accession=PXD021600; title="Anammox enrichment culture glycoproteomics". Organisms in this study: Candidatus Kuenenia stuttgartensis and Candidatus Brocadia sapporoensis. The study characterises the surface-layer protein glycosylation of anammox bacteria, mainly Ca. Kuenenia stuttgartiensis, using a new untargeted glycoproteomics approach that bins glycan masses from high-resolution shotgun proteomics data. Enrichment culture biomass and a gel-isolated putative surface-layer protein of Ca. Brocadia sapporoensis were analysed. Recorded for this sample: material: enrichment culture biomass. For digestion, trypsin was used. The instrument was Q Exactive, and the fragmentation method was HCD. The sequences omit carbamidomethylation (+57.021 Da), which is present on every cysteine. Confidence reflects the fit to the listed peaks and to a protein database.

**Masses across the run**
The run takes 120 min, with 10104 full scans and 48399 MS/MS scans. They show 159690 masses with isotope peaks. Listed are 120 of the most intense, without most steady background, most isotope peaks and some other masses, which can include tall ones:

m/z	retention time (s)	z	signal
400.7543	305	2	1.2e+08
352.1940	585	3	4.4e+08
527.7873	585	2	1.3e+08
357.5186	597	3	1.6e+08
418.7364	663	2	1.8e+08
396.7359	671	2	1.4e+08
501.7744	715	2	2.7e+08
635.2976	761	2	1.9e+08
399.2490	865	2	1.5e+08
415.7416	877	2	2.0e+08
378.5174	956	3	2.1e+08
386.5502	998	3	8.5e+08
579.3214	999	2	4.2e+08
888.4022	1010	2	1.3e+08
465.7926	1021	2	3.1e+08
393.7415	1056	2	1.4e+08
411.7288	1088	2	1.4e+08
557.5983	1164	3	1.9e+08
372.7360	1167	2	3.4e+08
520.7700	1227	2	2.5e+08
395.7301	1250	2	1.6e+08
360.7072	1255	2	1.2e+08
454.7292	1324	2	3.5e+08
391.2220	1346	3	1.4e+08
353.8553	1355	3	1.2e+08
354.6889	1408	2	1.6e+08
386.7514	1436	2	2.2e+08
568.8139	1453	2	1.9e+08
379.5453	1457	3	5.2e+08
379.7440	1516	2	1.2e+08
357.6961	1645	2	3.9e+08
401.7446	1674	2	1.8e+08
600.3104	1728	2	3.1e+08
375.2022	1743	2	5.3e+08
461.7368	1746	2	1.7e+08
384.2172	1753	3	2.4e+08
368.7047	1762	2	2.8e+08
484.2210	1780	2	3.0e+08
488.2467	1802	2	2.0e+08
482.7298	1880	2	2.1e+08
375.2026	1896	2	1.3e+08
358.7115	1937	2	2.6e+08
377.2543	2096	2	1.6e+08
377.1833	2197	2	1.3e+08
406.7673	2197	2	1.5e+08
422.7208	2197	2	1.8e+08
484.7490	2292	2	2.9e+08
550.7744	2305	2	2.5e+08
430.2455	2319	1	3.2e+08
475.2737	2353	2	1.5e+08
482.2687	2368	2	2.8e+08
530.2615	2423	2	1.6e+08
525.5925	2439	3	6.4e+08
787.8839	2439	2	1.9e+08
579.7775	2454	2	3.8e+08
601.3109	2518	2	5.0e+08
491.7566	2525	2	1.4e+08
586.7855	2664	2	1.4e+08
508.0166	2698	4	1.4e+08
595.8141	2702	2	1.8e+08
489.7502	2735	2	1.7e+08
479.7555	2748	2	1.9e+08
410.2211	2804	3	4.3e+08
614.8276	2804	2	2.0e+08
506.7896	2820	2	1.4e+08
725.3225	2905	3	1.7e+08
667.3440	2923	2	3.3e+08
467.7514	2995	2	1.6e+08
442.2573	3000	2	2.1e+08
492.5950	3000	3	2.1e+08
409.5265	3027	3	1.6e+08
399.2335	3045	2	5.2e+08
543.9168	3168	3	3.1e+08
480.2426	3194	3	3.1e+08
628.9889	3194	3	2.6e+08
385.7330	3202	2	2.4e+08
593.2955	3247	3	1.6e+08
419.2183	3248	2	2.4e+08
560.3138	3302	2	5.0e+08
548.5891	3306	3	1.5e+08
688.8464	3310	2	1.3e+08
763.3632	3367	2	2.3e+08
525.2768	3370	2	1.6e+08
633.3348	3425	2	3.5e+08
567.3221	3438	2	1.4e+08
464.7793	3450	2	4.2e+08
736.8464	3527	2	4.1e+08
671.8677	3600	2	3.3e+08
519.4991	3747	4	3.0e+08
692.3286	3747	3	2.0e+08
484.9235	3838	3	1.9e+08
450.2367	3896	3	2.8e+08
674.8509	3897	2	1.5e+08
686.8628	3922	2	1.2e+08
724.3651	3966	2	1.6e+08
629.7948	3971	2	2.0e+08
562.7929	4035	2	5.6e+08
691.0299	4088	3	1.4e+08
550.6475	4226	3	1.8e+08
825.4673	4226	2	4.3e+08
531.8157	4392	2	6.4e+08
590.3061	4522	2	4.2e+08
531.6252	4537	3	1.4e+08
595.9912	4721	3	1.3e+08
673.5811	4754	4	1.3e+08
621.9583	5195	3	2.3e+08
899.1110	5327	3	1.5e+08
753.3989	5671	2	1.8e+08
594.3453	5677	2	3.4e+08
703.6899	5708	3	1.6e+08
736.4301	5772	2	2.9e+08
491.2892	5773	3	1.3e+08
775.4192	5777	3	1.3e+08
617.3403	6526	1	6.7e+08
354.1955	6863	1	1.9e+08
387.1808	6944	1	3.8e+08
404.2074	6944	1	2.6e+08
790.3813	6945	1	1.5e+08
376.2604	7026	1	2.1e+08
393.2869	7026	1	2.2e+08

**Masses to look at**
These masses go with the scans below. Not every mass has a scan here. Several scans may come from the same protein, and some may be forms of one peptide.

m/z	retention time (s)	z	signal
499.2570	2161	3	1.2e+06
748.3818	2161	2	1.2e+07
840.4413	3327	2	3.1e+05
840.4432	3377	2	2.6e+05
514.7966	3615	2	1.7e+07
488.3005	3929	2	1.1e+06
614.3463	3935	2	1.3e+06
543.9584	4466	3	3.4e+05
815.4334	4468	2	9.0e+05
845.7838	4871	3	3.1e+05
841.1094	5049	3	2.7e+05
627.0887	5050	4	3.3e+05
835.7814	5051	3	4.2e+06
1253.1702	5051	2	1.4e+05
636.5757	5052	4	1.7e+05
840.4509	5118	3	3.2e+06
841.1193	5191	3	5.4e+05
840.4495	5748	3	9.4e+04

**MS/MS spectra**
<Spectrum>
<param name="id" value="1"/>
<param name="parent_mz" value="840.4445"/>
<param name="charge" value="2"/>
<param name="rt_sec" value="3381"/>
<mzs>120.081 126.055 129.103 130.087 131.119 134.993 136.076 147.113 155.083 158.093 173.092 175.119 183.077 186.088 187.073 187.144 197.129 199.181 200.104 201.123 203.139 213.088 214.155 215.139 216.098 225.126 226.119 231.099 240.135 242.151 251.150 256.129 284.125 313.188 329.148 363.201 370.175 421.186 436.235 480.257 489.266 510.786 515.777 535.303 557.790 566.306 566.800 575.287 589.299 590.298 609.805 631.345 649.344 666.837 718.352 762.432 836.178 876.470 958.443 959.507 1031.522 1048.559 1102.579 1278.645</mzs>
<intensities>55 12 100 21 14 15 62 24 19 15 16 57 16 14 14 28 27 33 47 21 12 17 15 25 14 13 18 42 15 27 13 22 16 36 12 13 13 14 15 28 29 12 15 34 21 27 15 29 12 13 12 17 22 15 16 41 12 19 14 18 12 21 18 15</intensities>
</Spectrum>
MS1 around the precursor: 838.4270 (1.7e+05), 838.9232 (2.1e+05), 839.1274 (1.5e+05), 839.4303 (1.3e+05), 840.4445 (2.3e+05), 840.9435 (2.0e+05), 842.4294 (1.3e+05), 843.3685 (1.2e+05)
Fragment matches: [(203.139, "y2+"), (214.155, "a2+"), (225.126, "b2-NH3+"), (242.151, "b2+"), (313.188, "y3-H2O+"), (329.148, "internal EAQ"), (436.235, "b4+"), (480.257, "b9-H2O++"), (489.266, "b9++"), (515.777, "b10-H2O++"), (535.303, "b5+"), (566.306, "b11-H2O++"), (566.800, "b11-NH3++"), (649.344, "b6+"), (666.837, "b13-NH3++"), (762.432, "b7+"), (876.470, "b8+"), (959.507, "b9-H2O+"), (1031.522, "y10+"), (1048.559, "b10+"), (1278.645, "b12+")]
Best candidate: LQGHVNINTATEAQLA (confidence 99%)

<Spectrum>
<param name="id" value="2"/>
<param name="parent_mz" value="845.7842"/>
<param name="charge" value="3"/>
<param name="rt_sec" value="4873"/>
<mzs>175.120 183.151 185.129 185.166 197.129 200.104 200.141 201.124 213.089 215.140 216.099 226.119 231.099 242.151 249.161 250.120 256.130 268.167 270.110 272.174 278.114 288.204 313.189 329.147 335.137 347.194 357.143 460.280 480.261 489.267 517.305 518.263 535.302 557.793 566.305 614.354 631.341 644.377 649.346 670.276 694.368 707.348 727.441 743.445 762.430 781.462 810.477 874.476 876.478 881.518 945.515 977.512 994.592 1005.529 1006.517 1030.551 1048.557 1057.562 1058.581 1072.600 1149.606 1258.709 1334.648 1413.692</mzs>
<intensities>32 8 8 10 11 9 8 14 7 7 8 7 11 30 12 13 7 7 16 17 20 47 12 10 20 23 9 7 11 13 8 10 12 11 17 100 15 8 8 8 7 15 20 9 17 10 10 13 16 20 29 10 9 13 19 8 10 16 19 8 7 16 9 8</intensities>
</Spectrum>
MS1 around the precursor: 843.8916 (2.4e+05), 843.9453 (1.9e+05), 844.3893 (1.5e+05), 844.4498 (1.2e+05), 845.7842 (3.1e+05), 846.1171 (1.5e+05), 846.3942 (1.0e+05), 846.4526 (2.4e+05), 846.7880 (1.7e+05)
Relative to scan 1, the neutral mass is about 855.46 Da heavier. The peaks in common include that scan's b2+, b5+, b6+, b7+, b8+, b9++ and b10+.
Fragment matches: [(185.129, "internal LA"), (200.104, "internal AQ"), (213.089, "internal TE-H2O"), (216.099, "internal NT"), (231.099, "internal TE"), (242.151, "b2+"), (268.167, "internal LPG"), (313.189, "internal AQL"), (329.147, "internal EAQ"), (347.194, "y3+"), (460.280, "y4+"), (480.261, "b9-H2O++"), (489.267, "b9++"), (517.305, "y5+"), (535.302, "b5+"), (566.305, "b11-H2O++"), (614.354, "y6+"), (631.341, "b6-H2O+"), (649.346, "b6+"), (727.441, "y7+"), (762.430, "b7+"), (810.477, "y8-CH4SO+"), (874.476, "y8+"), (876.478, "b8+"), (881.518, "y9-CH4SO+"), (945.515, "y9+"), (977.512, "b9+"), (1030.551, "b10-H2O+"), (1048.557, "b10+"), (1149.606, "b11+")]
Best candidate: LQGHVNINTATEAQLAM[+15.9949]LPGIGE[+14.0157]K (confidence 85%)

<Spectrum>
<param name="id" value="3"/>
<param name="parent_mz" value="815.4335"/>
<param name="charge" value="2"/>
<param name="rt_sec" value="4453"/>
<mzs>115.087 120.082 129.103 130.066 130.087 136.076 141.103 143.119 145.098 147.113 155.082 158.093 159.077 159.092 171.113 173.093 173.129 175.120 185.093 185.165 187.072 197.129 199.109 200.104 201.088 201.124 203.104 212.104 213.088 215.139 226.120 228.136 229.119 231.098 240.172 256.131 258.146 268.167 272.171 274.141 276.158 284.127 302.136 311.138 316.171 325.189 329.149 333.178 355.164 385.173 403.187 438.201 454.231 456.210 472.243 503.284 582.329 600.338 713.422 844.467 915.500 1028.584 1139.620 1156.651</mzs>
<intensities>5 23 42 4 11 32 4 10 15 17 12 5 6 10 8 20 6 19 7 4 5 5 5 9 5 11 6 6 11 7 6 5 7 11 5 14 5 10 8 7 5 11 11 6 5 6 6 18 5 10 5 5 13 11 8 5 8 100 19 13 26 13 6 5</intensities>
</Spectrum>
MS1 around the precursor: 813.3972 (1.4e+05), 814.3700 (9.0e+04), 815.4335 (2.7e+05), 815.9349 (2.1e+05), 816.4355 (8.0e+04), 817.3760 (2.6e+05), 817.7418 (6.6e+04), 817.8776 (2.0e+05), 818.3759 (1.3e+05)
Fragment matches: [(129.103, "y1-H2O+"), (130.087, "y1-NH3+"), (143.119, "internal GI-CO"), (145.098, "a2+"), (147.113, "y1+"), (155.082, "b2-H2O+"), (159.077, "internal GE-CO"), (171.113, "internal GI"), (173.093, "b2+"), (187.072, "internal GE"), (200.104, "internal AQ"), (201.088, "internal EA"), (203.104, "internal TE-CO"), (213.088, "internal TE-H2O"), (228.136, "internal GIG"), (231.098, "internal TE"), (256.131, "b3-H2O+"), (258.146, "y2-H2O+"), (268.167, "internal LPG"), (274.141, "b3+"), (276.158, "y2+"), (284.127, "internal ATE-H2O"), (302.136, "internal ATE"), (311.138, "internal EAQ-H2O"), (316.171, "internal LAM"), (325.189, "internal PGIG"), (329.149, "internal EAQ"), (333.178, "y3+"), (385.173, "b4-H2O+"), (403.187, "b4+"), (454.231, "internal PGIGE"), (456.210, "b5-H2O+"), (503.284, "y5+"), (582.329, "y6-H2O+"), (600.338, "y6+"), (713.422, "y7+"), (844.467, "y8+"), (915.500, "y9+"), (1028.584, "y10+"), (1139.620, "y11-NH3+"), (1156.651, "y11+")]
Best candidate: TATEAQLAMLPGIGEK (confidence 99%)

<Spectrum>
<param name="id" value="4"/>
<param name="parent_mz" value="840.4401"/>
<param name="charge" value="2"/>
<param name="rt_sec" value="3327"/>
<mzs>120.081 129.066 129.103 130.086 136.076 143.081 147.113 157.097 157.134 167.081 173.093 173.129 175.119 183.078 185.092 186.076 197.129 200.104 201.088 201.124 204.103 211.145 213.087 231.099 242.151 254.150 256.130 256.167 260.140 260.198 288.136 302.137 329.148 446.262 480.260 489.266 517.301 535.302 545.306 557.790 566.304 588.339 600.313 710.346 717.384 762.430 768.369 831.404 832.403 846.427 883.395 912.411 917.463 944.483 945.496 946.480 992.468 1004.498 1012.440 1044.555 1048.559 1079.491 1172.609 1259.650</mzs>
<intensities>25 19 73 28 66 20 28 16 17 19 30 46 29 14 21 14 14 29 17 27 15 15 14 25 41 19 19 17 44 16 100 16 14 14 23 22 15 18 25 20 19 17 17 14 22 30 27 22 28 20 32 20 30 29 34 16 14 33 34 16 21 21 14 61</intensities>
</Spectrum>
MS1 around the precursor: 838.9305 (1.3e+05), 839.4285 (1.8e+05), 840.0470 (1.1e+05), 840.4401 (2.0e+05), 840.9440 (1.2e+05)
Fragment matches: [(242.151, "b2+"), (480.260, "b9-H2O++"), (489.266, "b9++"), (535.302, "b5+"), (566.304, "b11-H2O++"), (762.430, "b7+"), (1048.559, "b10+")]
Best candidate: LQGHVNINTATEAQLA (confidence 45%)

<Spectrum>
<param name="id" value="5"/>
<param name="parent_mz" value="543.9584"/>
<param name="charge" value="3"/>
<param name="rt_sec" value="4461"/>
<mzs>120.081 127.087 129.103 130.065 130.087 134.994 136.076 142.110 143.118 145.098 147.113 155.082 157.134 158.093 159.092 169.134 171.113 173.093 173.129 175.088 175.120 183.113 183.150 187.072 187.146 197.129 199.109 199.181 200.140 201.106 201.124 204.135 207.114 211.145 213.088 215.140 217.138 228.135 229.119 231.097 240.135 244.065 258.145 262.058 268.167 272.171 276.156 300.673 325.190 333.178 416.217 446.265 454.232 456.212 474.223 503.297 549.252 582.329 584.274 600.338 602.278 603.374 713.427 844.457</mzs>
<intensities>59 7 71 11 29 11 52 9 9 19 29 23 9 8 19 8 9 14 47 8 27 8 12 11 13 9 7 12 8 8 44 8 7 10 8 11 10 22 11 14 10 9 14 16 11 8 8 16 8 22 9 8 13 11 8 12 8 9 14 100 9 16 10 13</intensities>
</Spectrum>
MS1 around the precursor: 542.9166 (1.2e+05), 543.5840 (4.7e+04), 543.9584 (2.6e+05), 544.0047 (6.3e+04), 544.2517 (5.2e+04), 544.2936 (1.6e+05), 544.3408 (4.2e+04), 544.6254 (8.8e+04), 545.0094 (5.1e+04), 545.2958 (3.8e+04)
Same neutral mass as scan 3, at another charge and at about the same time. The peaks in common include that scan's b2+, y1+, y2+, y3+, y6+, y7+ and y8+.
Fragment matches: [(129.103, "y1-H2O+"), (130.087, "y1-NH3+"), (145.098, "a2+"), (147.113, "y1+"), (155.082, "b2-H2O+"), (173.093, "b2+"), (228.135, "internal GIG"), (258.145, "y2-H2O+"), (268.167, "internal LPG"), (276.156, "y2+"), (300.673, "y6++"), (325.190, "internal PGIG"), (333.178, "y3+"), (446.265, "y4+"), (454.232, "internal PGIGE"), (456.212, "b5-H2O+"), (474.223, "b5+"), (582.329, "y6-H2O+"), (584.274, "b6-H2O+"), (600.338, "y6+"), (602.278, "b6+"), (713.427, "y7+"), (844.457, "y8+")]
Best candidate: TATEAQLAMLPGIGEK (confidence 99%)

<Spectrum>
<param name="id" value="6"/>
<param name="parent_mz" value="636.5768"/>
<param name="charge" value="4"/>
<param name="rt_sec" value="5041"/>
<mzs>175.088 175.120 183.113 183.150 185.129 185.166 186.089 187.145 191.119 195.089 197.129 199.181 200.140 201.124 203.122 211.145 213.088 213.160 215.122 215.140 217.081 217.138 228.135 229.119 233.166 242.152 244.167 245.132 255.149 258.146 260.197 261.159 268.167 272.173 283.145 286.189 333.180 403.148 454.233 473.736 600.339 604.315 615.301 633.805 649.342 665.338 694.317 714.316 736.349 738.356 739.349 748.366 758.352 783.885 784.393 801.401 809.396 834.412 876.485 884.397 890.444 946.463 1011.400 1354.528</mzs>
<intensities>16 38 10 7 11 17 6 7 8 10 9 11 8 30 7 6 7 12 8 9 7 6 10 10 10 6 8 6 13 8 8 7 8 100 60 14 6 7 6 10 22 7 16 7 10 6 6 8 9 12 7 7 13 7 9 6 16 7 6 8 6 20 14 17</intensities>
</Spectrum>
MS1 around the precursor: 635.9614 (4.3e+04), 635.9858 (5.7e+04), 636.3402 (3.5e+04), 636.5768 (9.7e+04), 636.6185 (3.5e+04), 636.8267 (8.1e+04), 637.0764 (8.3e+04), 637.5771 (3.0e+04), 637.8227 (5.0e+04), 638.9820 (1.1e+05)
Fragment matches: [(215.122, "y4-NH3++"), (242.152, "b2+"), (258.146, "y2-H2O+"), (333.180, "y3+"), (600.339, "y6+"), (649.342, "b6+"), (694.317, "b13++"), (748.366, "y14++"), (758.352, "b14++"), (783.885, "y15++"), (784.393, "y15++ isotope"), (834.412, "y16++"), (876.485, "b8+")]
Best candidate: LQGHVNINTATEAQLAMLPGIGEK with a potassium ion in place of a proton (+37.956 Da); the site is not settled (confidence 40%)

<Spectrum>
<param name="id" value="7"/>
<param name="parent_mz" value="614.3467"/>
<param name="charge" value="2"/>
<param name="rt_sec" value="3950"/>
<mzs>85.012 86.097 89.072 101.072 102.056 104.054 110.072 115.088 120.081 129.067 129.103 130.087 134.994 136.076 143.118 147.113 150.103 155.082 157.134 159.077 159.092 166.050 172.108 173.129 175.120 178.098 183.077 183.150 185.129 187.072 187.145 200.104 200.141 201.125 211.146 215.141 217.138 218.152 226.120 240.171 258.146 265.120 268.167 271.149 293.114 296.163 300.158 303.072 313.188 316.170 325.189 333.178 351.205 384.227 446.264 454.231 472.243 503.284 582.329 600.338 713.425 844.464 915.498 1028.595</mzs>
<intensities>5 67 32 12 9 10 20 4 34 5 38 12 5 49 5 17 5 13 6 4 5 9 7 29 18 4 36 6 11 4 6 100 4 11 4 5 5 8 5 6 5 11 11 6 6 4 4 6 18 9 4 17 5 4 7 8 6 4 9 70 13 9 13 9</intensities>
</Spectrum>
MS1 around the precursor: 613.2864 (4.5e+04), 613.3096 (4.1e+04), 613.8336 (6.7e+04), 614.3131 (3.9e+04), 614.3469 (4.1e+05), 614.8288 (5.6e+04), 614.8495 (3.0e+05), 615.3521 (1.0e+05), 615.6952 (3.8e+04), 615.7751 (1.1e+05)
Relative to scan 3, this peptide measures about 402.17 Da lighter. Recurring here: scan 3's y1+, y3+, y5+, y6+, y7+, y8+, y9+ and y10+.
Fragment matches: [(86.097, "Imm-L/I"), (101.072, "Imm-Q"), (102.056, "Imm-E"), (104.054, "Imm-M"), (129.103, "y1-H2O+"), (130.087, "y1-NH3+"), (147.113, "y1+"), (155.082, "internal PG"), (157.134, "internal LA-CO"), (159.077, "internal GE-CO"), (172.108, "a2+"), (183.077, "b2-NH3+"), (183.150, "internal LP-CO"), (185.129, "internal LA"), (187.072, "internal GE"), (200.104, "b2+"), (211.146, "internal LP"), (258.146, "y2-H2O+"), (268.167, "internal LPG"), (296.163, "b3-NH3+"), (300.158, "internal IGE"), (313.188, "b3+"), (316.170, "internal LAM"), (325.189, "internal PGIG"), (333.178, "y3+"), (384.227, "b4+"), (446.264, "y4+"), (454.231, "internal PGIGE"), (503.284, "y5+"), (582.329, "y6-H2O+"), (600.338, "y6+"), (713.425, "y7+"), (844.464, "y8+"), (915.498, "y9+"), (1028.595, "y10+")]
Best candidate: AQLAMLPGIGEK (confidence 99%)

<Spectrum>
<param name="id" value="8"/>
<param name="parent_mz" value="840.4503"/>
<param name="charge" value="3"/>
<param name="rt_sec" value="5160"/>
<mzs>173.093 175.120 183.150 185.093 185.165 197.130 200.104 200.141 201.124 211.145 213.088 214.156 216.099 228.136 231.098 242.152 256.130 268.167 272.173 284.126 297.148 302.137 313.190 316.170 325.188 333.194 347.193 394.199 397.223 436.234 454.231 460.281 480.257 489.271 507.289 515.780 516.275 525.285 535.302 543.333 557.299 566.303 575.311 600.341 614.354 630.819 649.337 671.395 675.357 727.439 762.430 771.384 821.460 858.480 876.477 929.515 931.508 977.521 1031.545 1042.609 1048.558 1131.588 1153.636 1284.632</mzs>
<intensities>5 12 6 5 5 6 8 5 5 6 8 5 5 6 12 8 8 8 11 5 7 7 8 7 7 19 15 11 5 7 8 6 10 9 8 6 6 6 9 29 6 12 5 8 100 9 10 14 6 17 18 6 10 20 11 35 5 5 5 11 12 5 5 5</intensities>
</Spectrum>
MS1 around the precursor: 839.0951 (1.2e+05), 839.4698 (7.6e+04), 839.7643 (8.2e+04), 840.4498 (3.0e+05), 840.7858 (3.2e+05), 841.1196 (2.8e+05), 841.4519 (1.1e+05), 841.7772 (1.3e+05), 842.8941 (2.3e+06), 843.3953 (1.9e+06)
Against scan 2, this peptide measures about 16.00 Da lighter. The peaks in common include scan 2's b8+, b9+, b9++, b10+, y3+, y4+, y6+ and y7+. Moved by the same mass: scan 2's y8+ to 858.480, y9+ to 929.515.
Fragment matches: [(173.093, "internal TA"), (183.150, "internal LP-CO"), (200.104, "internal AQ"), (200.141, "internal NI-CO"), (211.145, "internal LP"), (213.088, "internal TE-H2O"), (214.156, "a2+"), (216.099, "internal NT"), (228.136, "internal NI"), (231.098, "internal TE"), (242.152, "b2+"), (268.167, "internal LPG"), (284.126, "internal ATE-H2O"), (302.137, "internal ATE"), (313.190, "internal AQL"), (316.170, "b6-H2O++"), (325.188, "internal PGIG"), (347.193, "y3+"), (436.234, "b4+"), (460.281, "y4+"), (480.257, "b9-H2O++"), (489.271, "b9++"), (515.780, "b10-H2O++"), (516.275, "b10-NH3++"), (535.302, "b5+"), (566.303, "b11-H2O++"), (575.311, "b11++"), (614.354, "y6+"), (630.819, "b12-H2O++"), (649.337, "b6+"), (675.357, "b13++"), (727.439, "y7+"), (762.430, "b7+"), (858.480, "y8+"), (876.477, "b8+"), (929.515, "y9+"), (977.521, "b9+"), (1031.545, "b10-NH3+"), (1042.609, "y10+"), (1048.558, "b10+"), (1131.588, "b11-H2O+"), (1153.636, "y11-NH3+")]
Best candidate: LQGHVNINTATEAQLAMLPGIGE[+14.0157]K (confidence 85%)

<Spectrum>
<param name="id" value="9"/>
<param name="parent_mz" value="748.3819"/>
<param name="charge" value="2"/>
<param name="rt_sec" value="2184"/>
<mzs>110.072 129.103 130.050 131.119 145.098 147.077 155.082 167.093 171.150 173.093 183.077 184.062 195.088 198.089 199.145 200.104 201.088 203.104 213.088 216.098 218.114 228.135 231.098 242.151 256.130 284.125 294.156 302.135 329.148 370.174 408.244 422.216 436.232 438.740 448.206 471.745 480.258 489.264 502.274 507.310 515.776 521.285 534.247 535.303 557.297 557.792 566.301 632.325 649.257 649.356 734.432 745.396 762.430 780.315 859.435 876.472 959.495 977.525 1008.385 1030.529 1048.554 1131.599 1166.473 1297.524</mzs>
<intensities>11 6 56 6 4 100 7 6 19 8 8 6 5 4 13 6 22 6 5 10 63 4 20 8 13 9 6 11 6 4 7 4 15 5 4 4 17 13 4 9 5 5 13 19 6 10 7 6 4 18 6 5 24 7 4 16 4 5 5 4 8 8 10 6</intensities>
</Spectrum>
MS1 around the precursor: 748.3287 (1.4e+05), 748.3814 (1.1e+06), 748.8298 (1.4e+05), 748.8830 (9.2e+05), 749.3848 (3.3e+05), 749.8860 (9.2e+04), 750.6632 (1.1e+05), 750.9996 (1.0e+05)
Against scan 1, this peptide measures about 184.13 Da lighter. The peaks in common include that scan's b2+, b4+, b5+, b7+, b8+, b9++ and b10+.
Fragment matches: [(110.072, "Imm-H"), (130.050, "y1-NH3+"), (145.098, "internal TA-CO"), (147.077, "y1+"), (155.082, "internal TA-H2O"), (167.093, "internal GH-CO"), (173.093, "internal TA"), (195.088, "internal GH"), (198.089, "internal NT-H2O"), (200.104, "y2-H2O+"), (201.088, "y2-NH3+"), (203.104, "internal TE-CO"), (213.088, "internal TE-H2O"), (216.098, "internal NT"), (218.114, "y2+"), (228.135, "internal NI"), (231.098, "internal TE"), (242.151, "b2+"), (284.125, "internal ATE-H2O"), (294.156, "internal GHV"), (302.135, "internal ATE"), (329.148, "y3-H2O+"), (422.216, "internal QGHV"), (436.232, "b4+"), (438.740, "b8++"), (448.206, "y4+"), (480.258, "b9-H2O++"), (489.264, "b9++"), (515.776, "b10-H2O++"), (535.303, "b5+"), (566.301, "b11-H2O++"), (734.432, "a7+"), (745.396, "b7-NH3+"), (762.430, "b7+"), (876.472, "b8+"), (977.525, "b9+"), (1048.554, "b10+"), (1131.599, "b11-H2O+")]
Best candidate: LQGHVNINTATEAQ (confidence 99%)

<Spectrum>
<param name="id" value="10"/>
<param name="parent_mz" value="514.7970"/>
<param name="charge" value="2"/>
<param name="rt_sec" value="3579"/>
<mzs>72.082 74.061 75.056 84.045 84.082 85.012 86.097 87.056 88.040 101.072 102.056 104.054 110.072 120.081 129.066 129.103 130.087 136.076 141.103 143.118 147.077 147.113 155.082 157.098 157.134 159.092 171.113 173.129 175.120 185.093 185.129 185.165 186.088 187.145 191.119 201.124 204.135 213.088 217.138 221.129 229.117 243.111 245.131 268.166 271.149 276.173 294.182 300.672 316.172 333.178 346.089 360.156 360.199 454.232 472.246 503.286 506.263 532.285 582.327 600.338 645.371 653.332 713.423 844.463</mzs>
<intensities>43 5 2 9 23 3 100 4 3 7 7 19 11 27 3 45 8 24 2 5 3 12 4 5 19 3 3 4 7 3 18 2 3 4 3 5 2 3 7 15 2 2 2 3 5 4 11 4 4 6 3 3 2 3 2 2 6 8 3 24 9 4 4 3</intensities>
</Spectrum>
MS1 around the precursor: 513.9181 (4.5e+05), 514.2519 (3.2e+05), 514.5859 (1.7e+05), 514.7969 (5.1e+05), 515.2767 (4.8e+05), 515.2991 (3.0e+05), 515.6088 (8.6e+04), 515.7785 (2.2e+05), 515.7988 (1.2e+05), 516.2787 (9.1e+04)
Compared with scan 7, this peptide measures about 199.10 Da lighter. Recurring here: that scan's y1+, y3+, y5+, y6+, y7+ and y8+. Shifted by that mass: that scan's b4+ to 185.129 (b2+ here).
Fragment matches: [(84.045, "Imm-E-H2O"), (84.082, "Imm-K-NH3"), (86.097, "Imm-L/I"), (102.056, "Imm-E"), (104.054, "Imm-M"), (129.103, "y1-H2O+"), (130.087, "y1-NH3+"), (147.113, "y1+"), (157.134, "a2+"), (185.129, "b2+"), (268.166, "internal LPG"), (300.672, "y6++"), (316.172, "b3+"), (333.178, "y3+"), (454.232, "internal PGIGE"), (503.286, "y5+"), (582.327, "y6-H2O+"), (600.338, "y6+"), (713.423, "y7+"), (844.463, "y8+")]
Best candidate: LAMLPGIGEK (confidence 99%)

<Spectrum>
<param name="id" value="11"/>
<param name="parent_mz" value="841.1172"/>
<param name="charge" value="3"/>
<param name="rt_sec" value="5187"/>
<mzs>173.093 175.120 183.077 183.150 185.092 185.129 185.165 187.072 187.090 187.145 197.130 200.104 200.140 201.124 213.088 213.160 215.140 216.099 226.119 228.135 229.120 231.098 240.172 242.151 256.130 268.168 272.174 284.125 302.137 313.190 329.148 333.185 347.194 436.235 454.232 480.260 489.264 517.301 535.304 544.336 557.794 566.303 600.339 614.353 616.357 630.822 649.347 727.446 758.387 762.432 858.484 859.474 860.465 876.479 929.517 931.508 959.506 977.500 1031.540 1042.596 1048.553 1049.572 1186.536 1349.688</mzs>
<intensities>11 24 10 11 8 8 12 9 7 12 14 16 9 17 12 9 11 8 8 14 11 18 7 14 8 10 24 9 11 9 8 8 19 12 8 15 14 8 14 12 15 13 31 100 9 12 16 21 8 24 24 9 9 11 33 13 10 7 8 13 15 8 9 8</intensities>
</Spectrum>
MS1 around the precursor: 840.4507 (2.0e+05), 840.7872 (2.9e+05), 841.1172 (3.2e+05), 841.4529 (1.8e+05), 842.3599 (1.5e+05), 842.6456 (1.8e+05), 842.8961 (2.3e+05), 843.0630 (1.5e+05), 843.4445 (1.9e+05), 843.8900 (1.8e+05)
Compared with scan 2, the neutral mass is about 14.00 Da lighter. Recurring here: that scan's b2+, b5+, b6+, b7+, b8+, b9++ and b10+. Shifted by that mass: that scan's y3+ to 333.185, y6+ to 600.339, y8+ to 860.465, y9+ to 931.508.
Fragment matches: [(228.135, "internal GIG"), (242.151, "b2+"), (268.168, "internal LPG"), (284.125, "internal ATE-H2O"), (302.137, "internal ATE"), (313.190, "internal AQL"), (329.148, "internal EAQ"), (333.185, "y3+"), (436.235, "b4+"), (454.232, "internal PGIGE"), (480.260, "b9-H2O++"), (489.264, "b9++"), (517.301, "b5-H2O+"), (535.304, "b5+"), (566.303, "b11-H2O++"), (600.339, "y6+"), (630.822, "b12-H2O++"), (649.347, "b6+"), (762.432, "b7+"), (860.465, "y8+"), (876.479, "b8+"), (931.508, "y9+"), (959.506, "b9-H2O+"), (1031.540, "b10-NH3+"), (1048.553, "b10+"), (1349.688, "b13+")]
Best candidate: LQGHVNINTATEAQLAM[+15.9949]LPGIGEK (confidence 90%)

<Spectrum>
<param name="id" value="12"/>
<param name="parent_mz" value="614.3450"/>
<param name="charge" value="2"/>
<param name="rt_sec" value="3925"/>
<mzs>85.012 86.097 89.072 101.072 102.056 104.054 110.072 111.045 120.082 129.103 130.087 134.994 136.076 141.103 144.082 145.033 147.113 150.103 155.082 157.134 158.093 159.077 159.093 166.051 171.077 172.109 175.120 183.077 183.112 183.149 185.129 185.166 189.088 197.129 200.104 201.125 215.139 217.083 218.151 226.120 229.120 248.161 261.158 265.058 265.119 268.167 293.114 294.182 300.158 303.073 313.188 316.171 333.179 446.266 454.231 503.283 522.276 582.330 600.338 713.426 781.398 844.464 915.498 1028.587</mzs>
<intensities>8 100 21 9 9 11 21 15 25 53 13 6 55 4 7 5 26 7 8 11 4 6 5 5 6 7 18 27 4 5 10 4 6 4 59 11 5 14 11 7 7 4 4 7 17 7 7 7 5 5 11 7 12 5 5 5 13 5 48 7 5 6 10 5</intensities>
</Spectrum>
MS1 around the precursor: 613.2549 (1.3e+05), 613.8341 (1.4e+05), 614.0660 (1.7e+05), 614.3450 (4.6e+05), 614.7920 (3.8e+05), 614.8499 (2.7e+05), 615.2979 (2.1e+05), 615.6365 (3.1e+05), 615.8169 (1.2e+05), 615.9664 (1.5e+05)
The same precursor as scan 7 and at about the same time. Recurring here: scan 7's y3+, y4+, y5+, y6+, y7+, y8+, y9+ and y10+.
Fragment matches: [(86.097, "Imm-L/I"), (101.072, "Imm-Q"), (102.056, "Imm-E"), (104.054, "Imm-M"), (129.103, "y1-H2O+"), (130.087, "y1-NH3+"), (147.113, "y1+"), (155.082, "internal PG"), (157.134, "internal LA-CO"), (172.109, "a2+"), (183.077, "b2-NH3+"), (185.129, "internal LA"), (200.104, "b2+"), (268.167, "internal LPG"), (300.158, "internal IGE"), (313.188, "b3+"), (316.171, "internal LAM"), (333.179, "y3+"), (446.266, "y4+"), (454.231, "internal PGIGE"), (503.283, "y5+"), (582.330, "y6-H2O+"), (600.338, "y6+"), (713.426, "y7+"), (844.464, "y8+"), (915.498, "y9+"), (1028.587, "y10+")]
Best candidate: AQLAMLPGIGEK (confidence 99%)

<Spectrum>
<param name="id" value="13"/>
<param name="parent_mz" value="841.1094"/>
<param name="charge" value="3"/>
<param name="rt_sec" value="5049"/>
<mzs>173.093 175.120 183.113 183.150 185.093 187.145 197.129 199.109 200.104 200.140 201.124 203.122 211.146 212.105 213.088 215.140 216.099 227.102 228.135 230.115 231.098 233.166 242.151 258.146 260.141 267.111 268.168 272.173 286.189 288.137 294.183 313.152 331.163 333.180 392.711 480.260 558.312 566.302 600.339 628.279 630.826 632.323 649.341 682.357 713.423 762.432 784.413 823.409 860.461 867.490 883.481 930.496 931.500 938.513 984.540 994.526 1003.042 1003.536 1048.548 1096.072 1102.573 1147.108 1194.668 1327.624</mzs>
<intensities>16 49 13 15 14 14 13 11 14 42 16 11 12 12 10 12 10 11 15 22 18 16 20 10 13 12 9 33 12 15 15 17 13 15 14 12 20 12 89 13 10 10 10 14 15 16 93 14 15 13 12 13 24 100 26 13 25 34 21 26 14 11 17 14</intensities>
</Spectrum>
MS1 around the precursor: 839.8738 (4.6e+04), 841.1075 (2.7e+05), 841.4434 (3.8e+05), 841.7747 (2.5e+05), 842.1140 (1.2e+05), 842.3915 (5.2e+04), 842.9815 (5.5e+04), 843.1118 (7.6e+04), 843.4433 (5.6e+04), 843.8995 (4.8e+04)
Same precursor as scan 11, but 2 min earlier. Shared peaks include that scan's b2+, b6+, b7+, b10+, y3+, y6+, y8+ and y9+.
Fragment matches: [(228.135, "internal GIG"), (242.151, "b2+"), (258.146, "y2-H2O+"), (268.168, "internal LPG"), (333.180, "y3+"), (480.260, "b9-H2O++"), (566.302, "b11-H2O++"), (600.339, "y6+"), (630.826, "b12-H2O++"), (632.323, "b6-NH3+"), (649.341, "b6+"), (713.423, "y7+"), (762.432, "b7+"), (860.461, "y8+"), (931.500, "y9+"), (1048.548, "b10+")]
Best candidate: LQGHVNINTATEAQLAM[+15.9949]LPGIGEK (confidence 90%)

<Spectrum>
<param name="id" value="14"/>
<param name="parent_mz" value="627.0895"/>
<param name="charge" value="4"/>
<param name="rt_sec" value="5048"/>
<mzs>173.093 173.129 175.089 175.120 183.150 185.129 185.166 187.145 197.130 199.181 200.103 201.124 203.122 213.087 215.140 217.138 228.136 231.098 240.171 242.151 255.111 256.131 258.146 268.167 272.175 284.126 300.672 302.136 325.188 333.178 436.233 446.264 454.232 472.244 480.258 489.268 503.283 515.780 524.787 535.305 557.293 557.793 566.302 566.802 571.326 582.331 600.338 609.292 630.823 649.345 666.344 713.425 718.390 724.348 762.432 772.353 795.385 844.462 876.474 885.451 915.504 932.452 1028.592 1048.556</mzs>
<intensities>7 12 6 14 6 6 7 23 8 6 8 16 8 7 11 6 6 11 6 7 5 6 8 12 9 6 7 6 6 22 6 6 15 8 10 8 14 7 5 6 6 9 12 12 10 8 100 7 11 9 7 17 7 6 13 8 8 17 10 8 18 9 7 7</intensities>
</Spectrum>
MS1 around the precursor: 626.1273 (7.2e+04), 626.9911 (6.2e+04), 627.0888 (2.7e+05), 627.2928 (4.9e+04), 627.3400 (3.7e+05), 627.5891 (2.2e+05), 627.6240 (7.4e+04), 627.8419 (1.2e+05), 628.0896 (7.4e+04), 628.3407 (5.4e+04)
Relative to scan 8, the neutral mass is about 14.00 Da lighter. Recurring here: that scan's b2+, b4+, b5+, b6+, b7+, b8+, b9++ and b10+. Moved by the same mass: scan 8's y7+ to 713.425, y8+ to 844.462, y9+ to 915.504, y10+ to 1028.592.
Fragment matches: [(173.093, "internal TA"), (185.129, "internal LA"), (200.103, "internal AQ"), (213.087, "internal TE-H2O"), (228.136, "internal NI"), (231.098, "internal TE"), (242.151, "b2+"), (258.146, "y2-H2O+"), (268.167, "internal LPG"), (284.126, "internal ATE-H2O"), (300.672, "y6++"), (302.136, "internal ATE"), (325.188, "internal PGIG"), (333.178, "y3+"), (436.233, "b4+"), (446.264, "y4+"), (454.232, "internal PGIGE"), (480.258, "b9-H2O++"), (489.268, "b9++"), (503.283, "y5+"), (515.780, "b10-H2O++"), (524.787, "b10++"), (535.305, "b5+"), (566.302, "b11-H2O++"), (566.802, "b11-NH3++"), (582.331, "y6-H2O+"), (600.338, "y6+"), (630.823, "b12-H2O++"), (649.345, "b6+"), (666.344, "b13-H2O++"), (713.425, "y7+"), (762.432, "b7+"), (844.462, "y8+"), (876.474, "b8+"), (915.504, "y9+"), (1028.592, "y10+"), (1048.556, "b10+")]
Best candidate: LQGHVNINTATEAQLAMLPGIGEK (confidence 99%)

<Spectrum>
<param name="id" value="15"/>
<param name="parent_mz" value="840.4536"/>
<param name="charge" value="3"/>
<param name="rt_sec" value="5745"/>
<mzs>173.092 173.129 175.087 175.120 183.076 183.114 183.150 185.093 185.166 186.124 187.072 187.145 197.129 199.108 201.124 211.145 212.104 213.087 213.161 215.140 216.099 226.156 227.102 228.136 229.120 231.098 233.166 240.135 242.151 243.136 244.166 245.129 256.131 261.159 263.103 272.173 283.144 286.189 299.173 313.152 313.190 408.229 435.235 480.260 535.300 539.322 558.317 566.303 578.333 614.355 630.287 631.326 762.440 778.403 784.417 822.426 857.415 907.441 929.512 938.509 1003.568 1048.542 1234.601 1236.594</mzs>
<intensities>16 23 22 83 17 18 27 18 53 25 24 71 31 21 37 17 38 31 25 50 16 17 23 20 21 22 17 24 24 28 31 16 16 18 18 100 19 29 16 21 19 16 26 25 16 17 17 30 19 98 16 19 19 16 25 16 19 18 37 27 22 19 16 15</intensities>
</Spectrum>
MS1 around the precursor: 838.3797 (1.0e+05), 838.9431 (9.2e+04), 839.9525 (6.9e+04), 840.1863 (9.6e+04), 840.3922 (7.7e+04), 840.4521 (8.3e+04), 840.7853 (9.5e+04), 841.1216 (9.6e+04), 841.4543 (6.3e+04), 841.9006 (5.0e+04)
Fragment matches: [(242.151, "b2+"), (299.173, "b3+"), (480.260, "b9-H2O++"), (535.300, "b5+"), (566.303, "b11-H2O++"), (614.355, "y6+"), (631.326, "b6-H2O+"), (762.440, "b7+"), (822.426, "y16++"), (929.512, "y9+"), (1048.542, "b10+")]
Best candidate: LQGHVNINTATEAQLAMLPGIGE[+14.0157]K (confidence 35%)

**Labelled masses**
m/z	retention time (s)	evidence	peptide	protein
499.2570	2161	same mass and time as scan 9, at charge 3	LQGHVNINTATEAQ	Helix-hairpin-helix domain-containing protein (Q1PW28)
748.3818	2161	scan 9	LQGHVNINTATEAQ	Helix-hairpin-helix domain-containing protein (Q1PW28)
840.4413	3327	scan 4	LQGHVNINTATEAQLA (only a guess)	Helix-hairpin-helix domain-containing protein (Q1PW28), if the peptide is right
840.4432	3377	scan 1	LQGHVNINTATEAQLA	Helix-hairpin-helix domain-containing protein (Q1PW28)
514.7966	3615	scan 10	LAMLPGIGEK	Helix-hairpin-helix domain-containing protein (Q1PW28)
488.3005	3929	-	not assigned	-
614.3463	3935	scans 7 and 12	AQLAMLPGIGEK	Helix-hairpin-helix domain-containing protein (Q1PW28)
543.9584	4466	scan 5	TATEAQLAMLPGIGEK	Helix-hairpin-helix domain-containing protein (Q1PW28)
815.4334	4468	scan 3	TATEAQLAMLPGIGEK	Helix-hairpin-helix domain-containing protein (Q1PW28)
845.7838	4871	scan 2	LQGHVNINTATEAQLAM[+15.9949]LPGIGE[+14.0157]K	Helix-hairpin-helix domain-containing protein (Q1PW28)
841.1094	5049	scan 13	LQGHVNINTATEAQLAM[+15.9949]LPGIGEK	Helix-hairpin-helix domain-containing protein (Q1PW28)
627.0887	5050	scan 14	LQGHVNINTATEAQLAMLPGIGEK	Helix-hairpin-helix domain-containing protein (Q1PW28)
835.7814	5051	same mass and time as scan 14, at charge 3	LQGHVNINTATEAQLAMLPGIGEK	Helix-hairpin-helix domain-containing protein (Q1PW28)
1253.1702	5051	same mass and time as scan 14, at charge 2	LQGHVNINTATEAQLAMLPGIGEK	Helix-hairpin-helix domain-containing protein (Q1PW28)
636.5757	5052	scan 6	LQGHVNINTATEAQLAMLPGIGEK with a potassium ion in place of a proton (+37.956 Da); the site is not settled (only a guess)	Helix-hairpin-helix domain-containing protein (Q1PW28), if the peptide is right
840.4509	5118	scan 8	LQGHVNINTATEAQLAMLPGIGE[+14.0157]K	Helix-hairpin-helix domain-containing protein (Q1PW28)
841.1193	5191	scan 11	LQGHVNINTATEAQLAM[+15.9949]LPGIGEK	Helix-hairpin-helix domain-containing protein (Q1PW28)
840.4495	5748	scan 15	LQGHVNINTATEAQLAMLPGIGE[+14.0157]K (only a guess)	Helix-hairpin-helix domain-containing protein (Q1PW28), if the peptide is right

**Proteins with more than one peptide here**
- Scans 1, 2, 3, 5, 7, 8, 9, 10, 11, 12, 13 and 14: 6 peptides of Helix-hairpin-helix domain-containing protein (kustc0678, Q1PW28, Kuenenia stuttgartiensis). These scans cover residues 35-58 of its 112 residues. Scans 4, 6 and 15 may belong here too.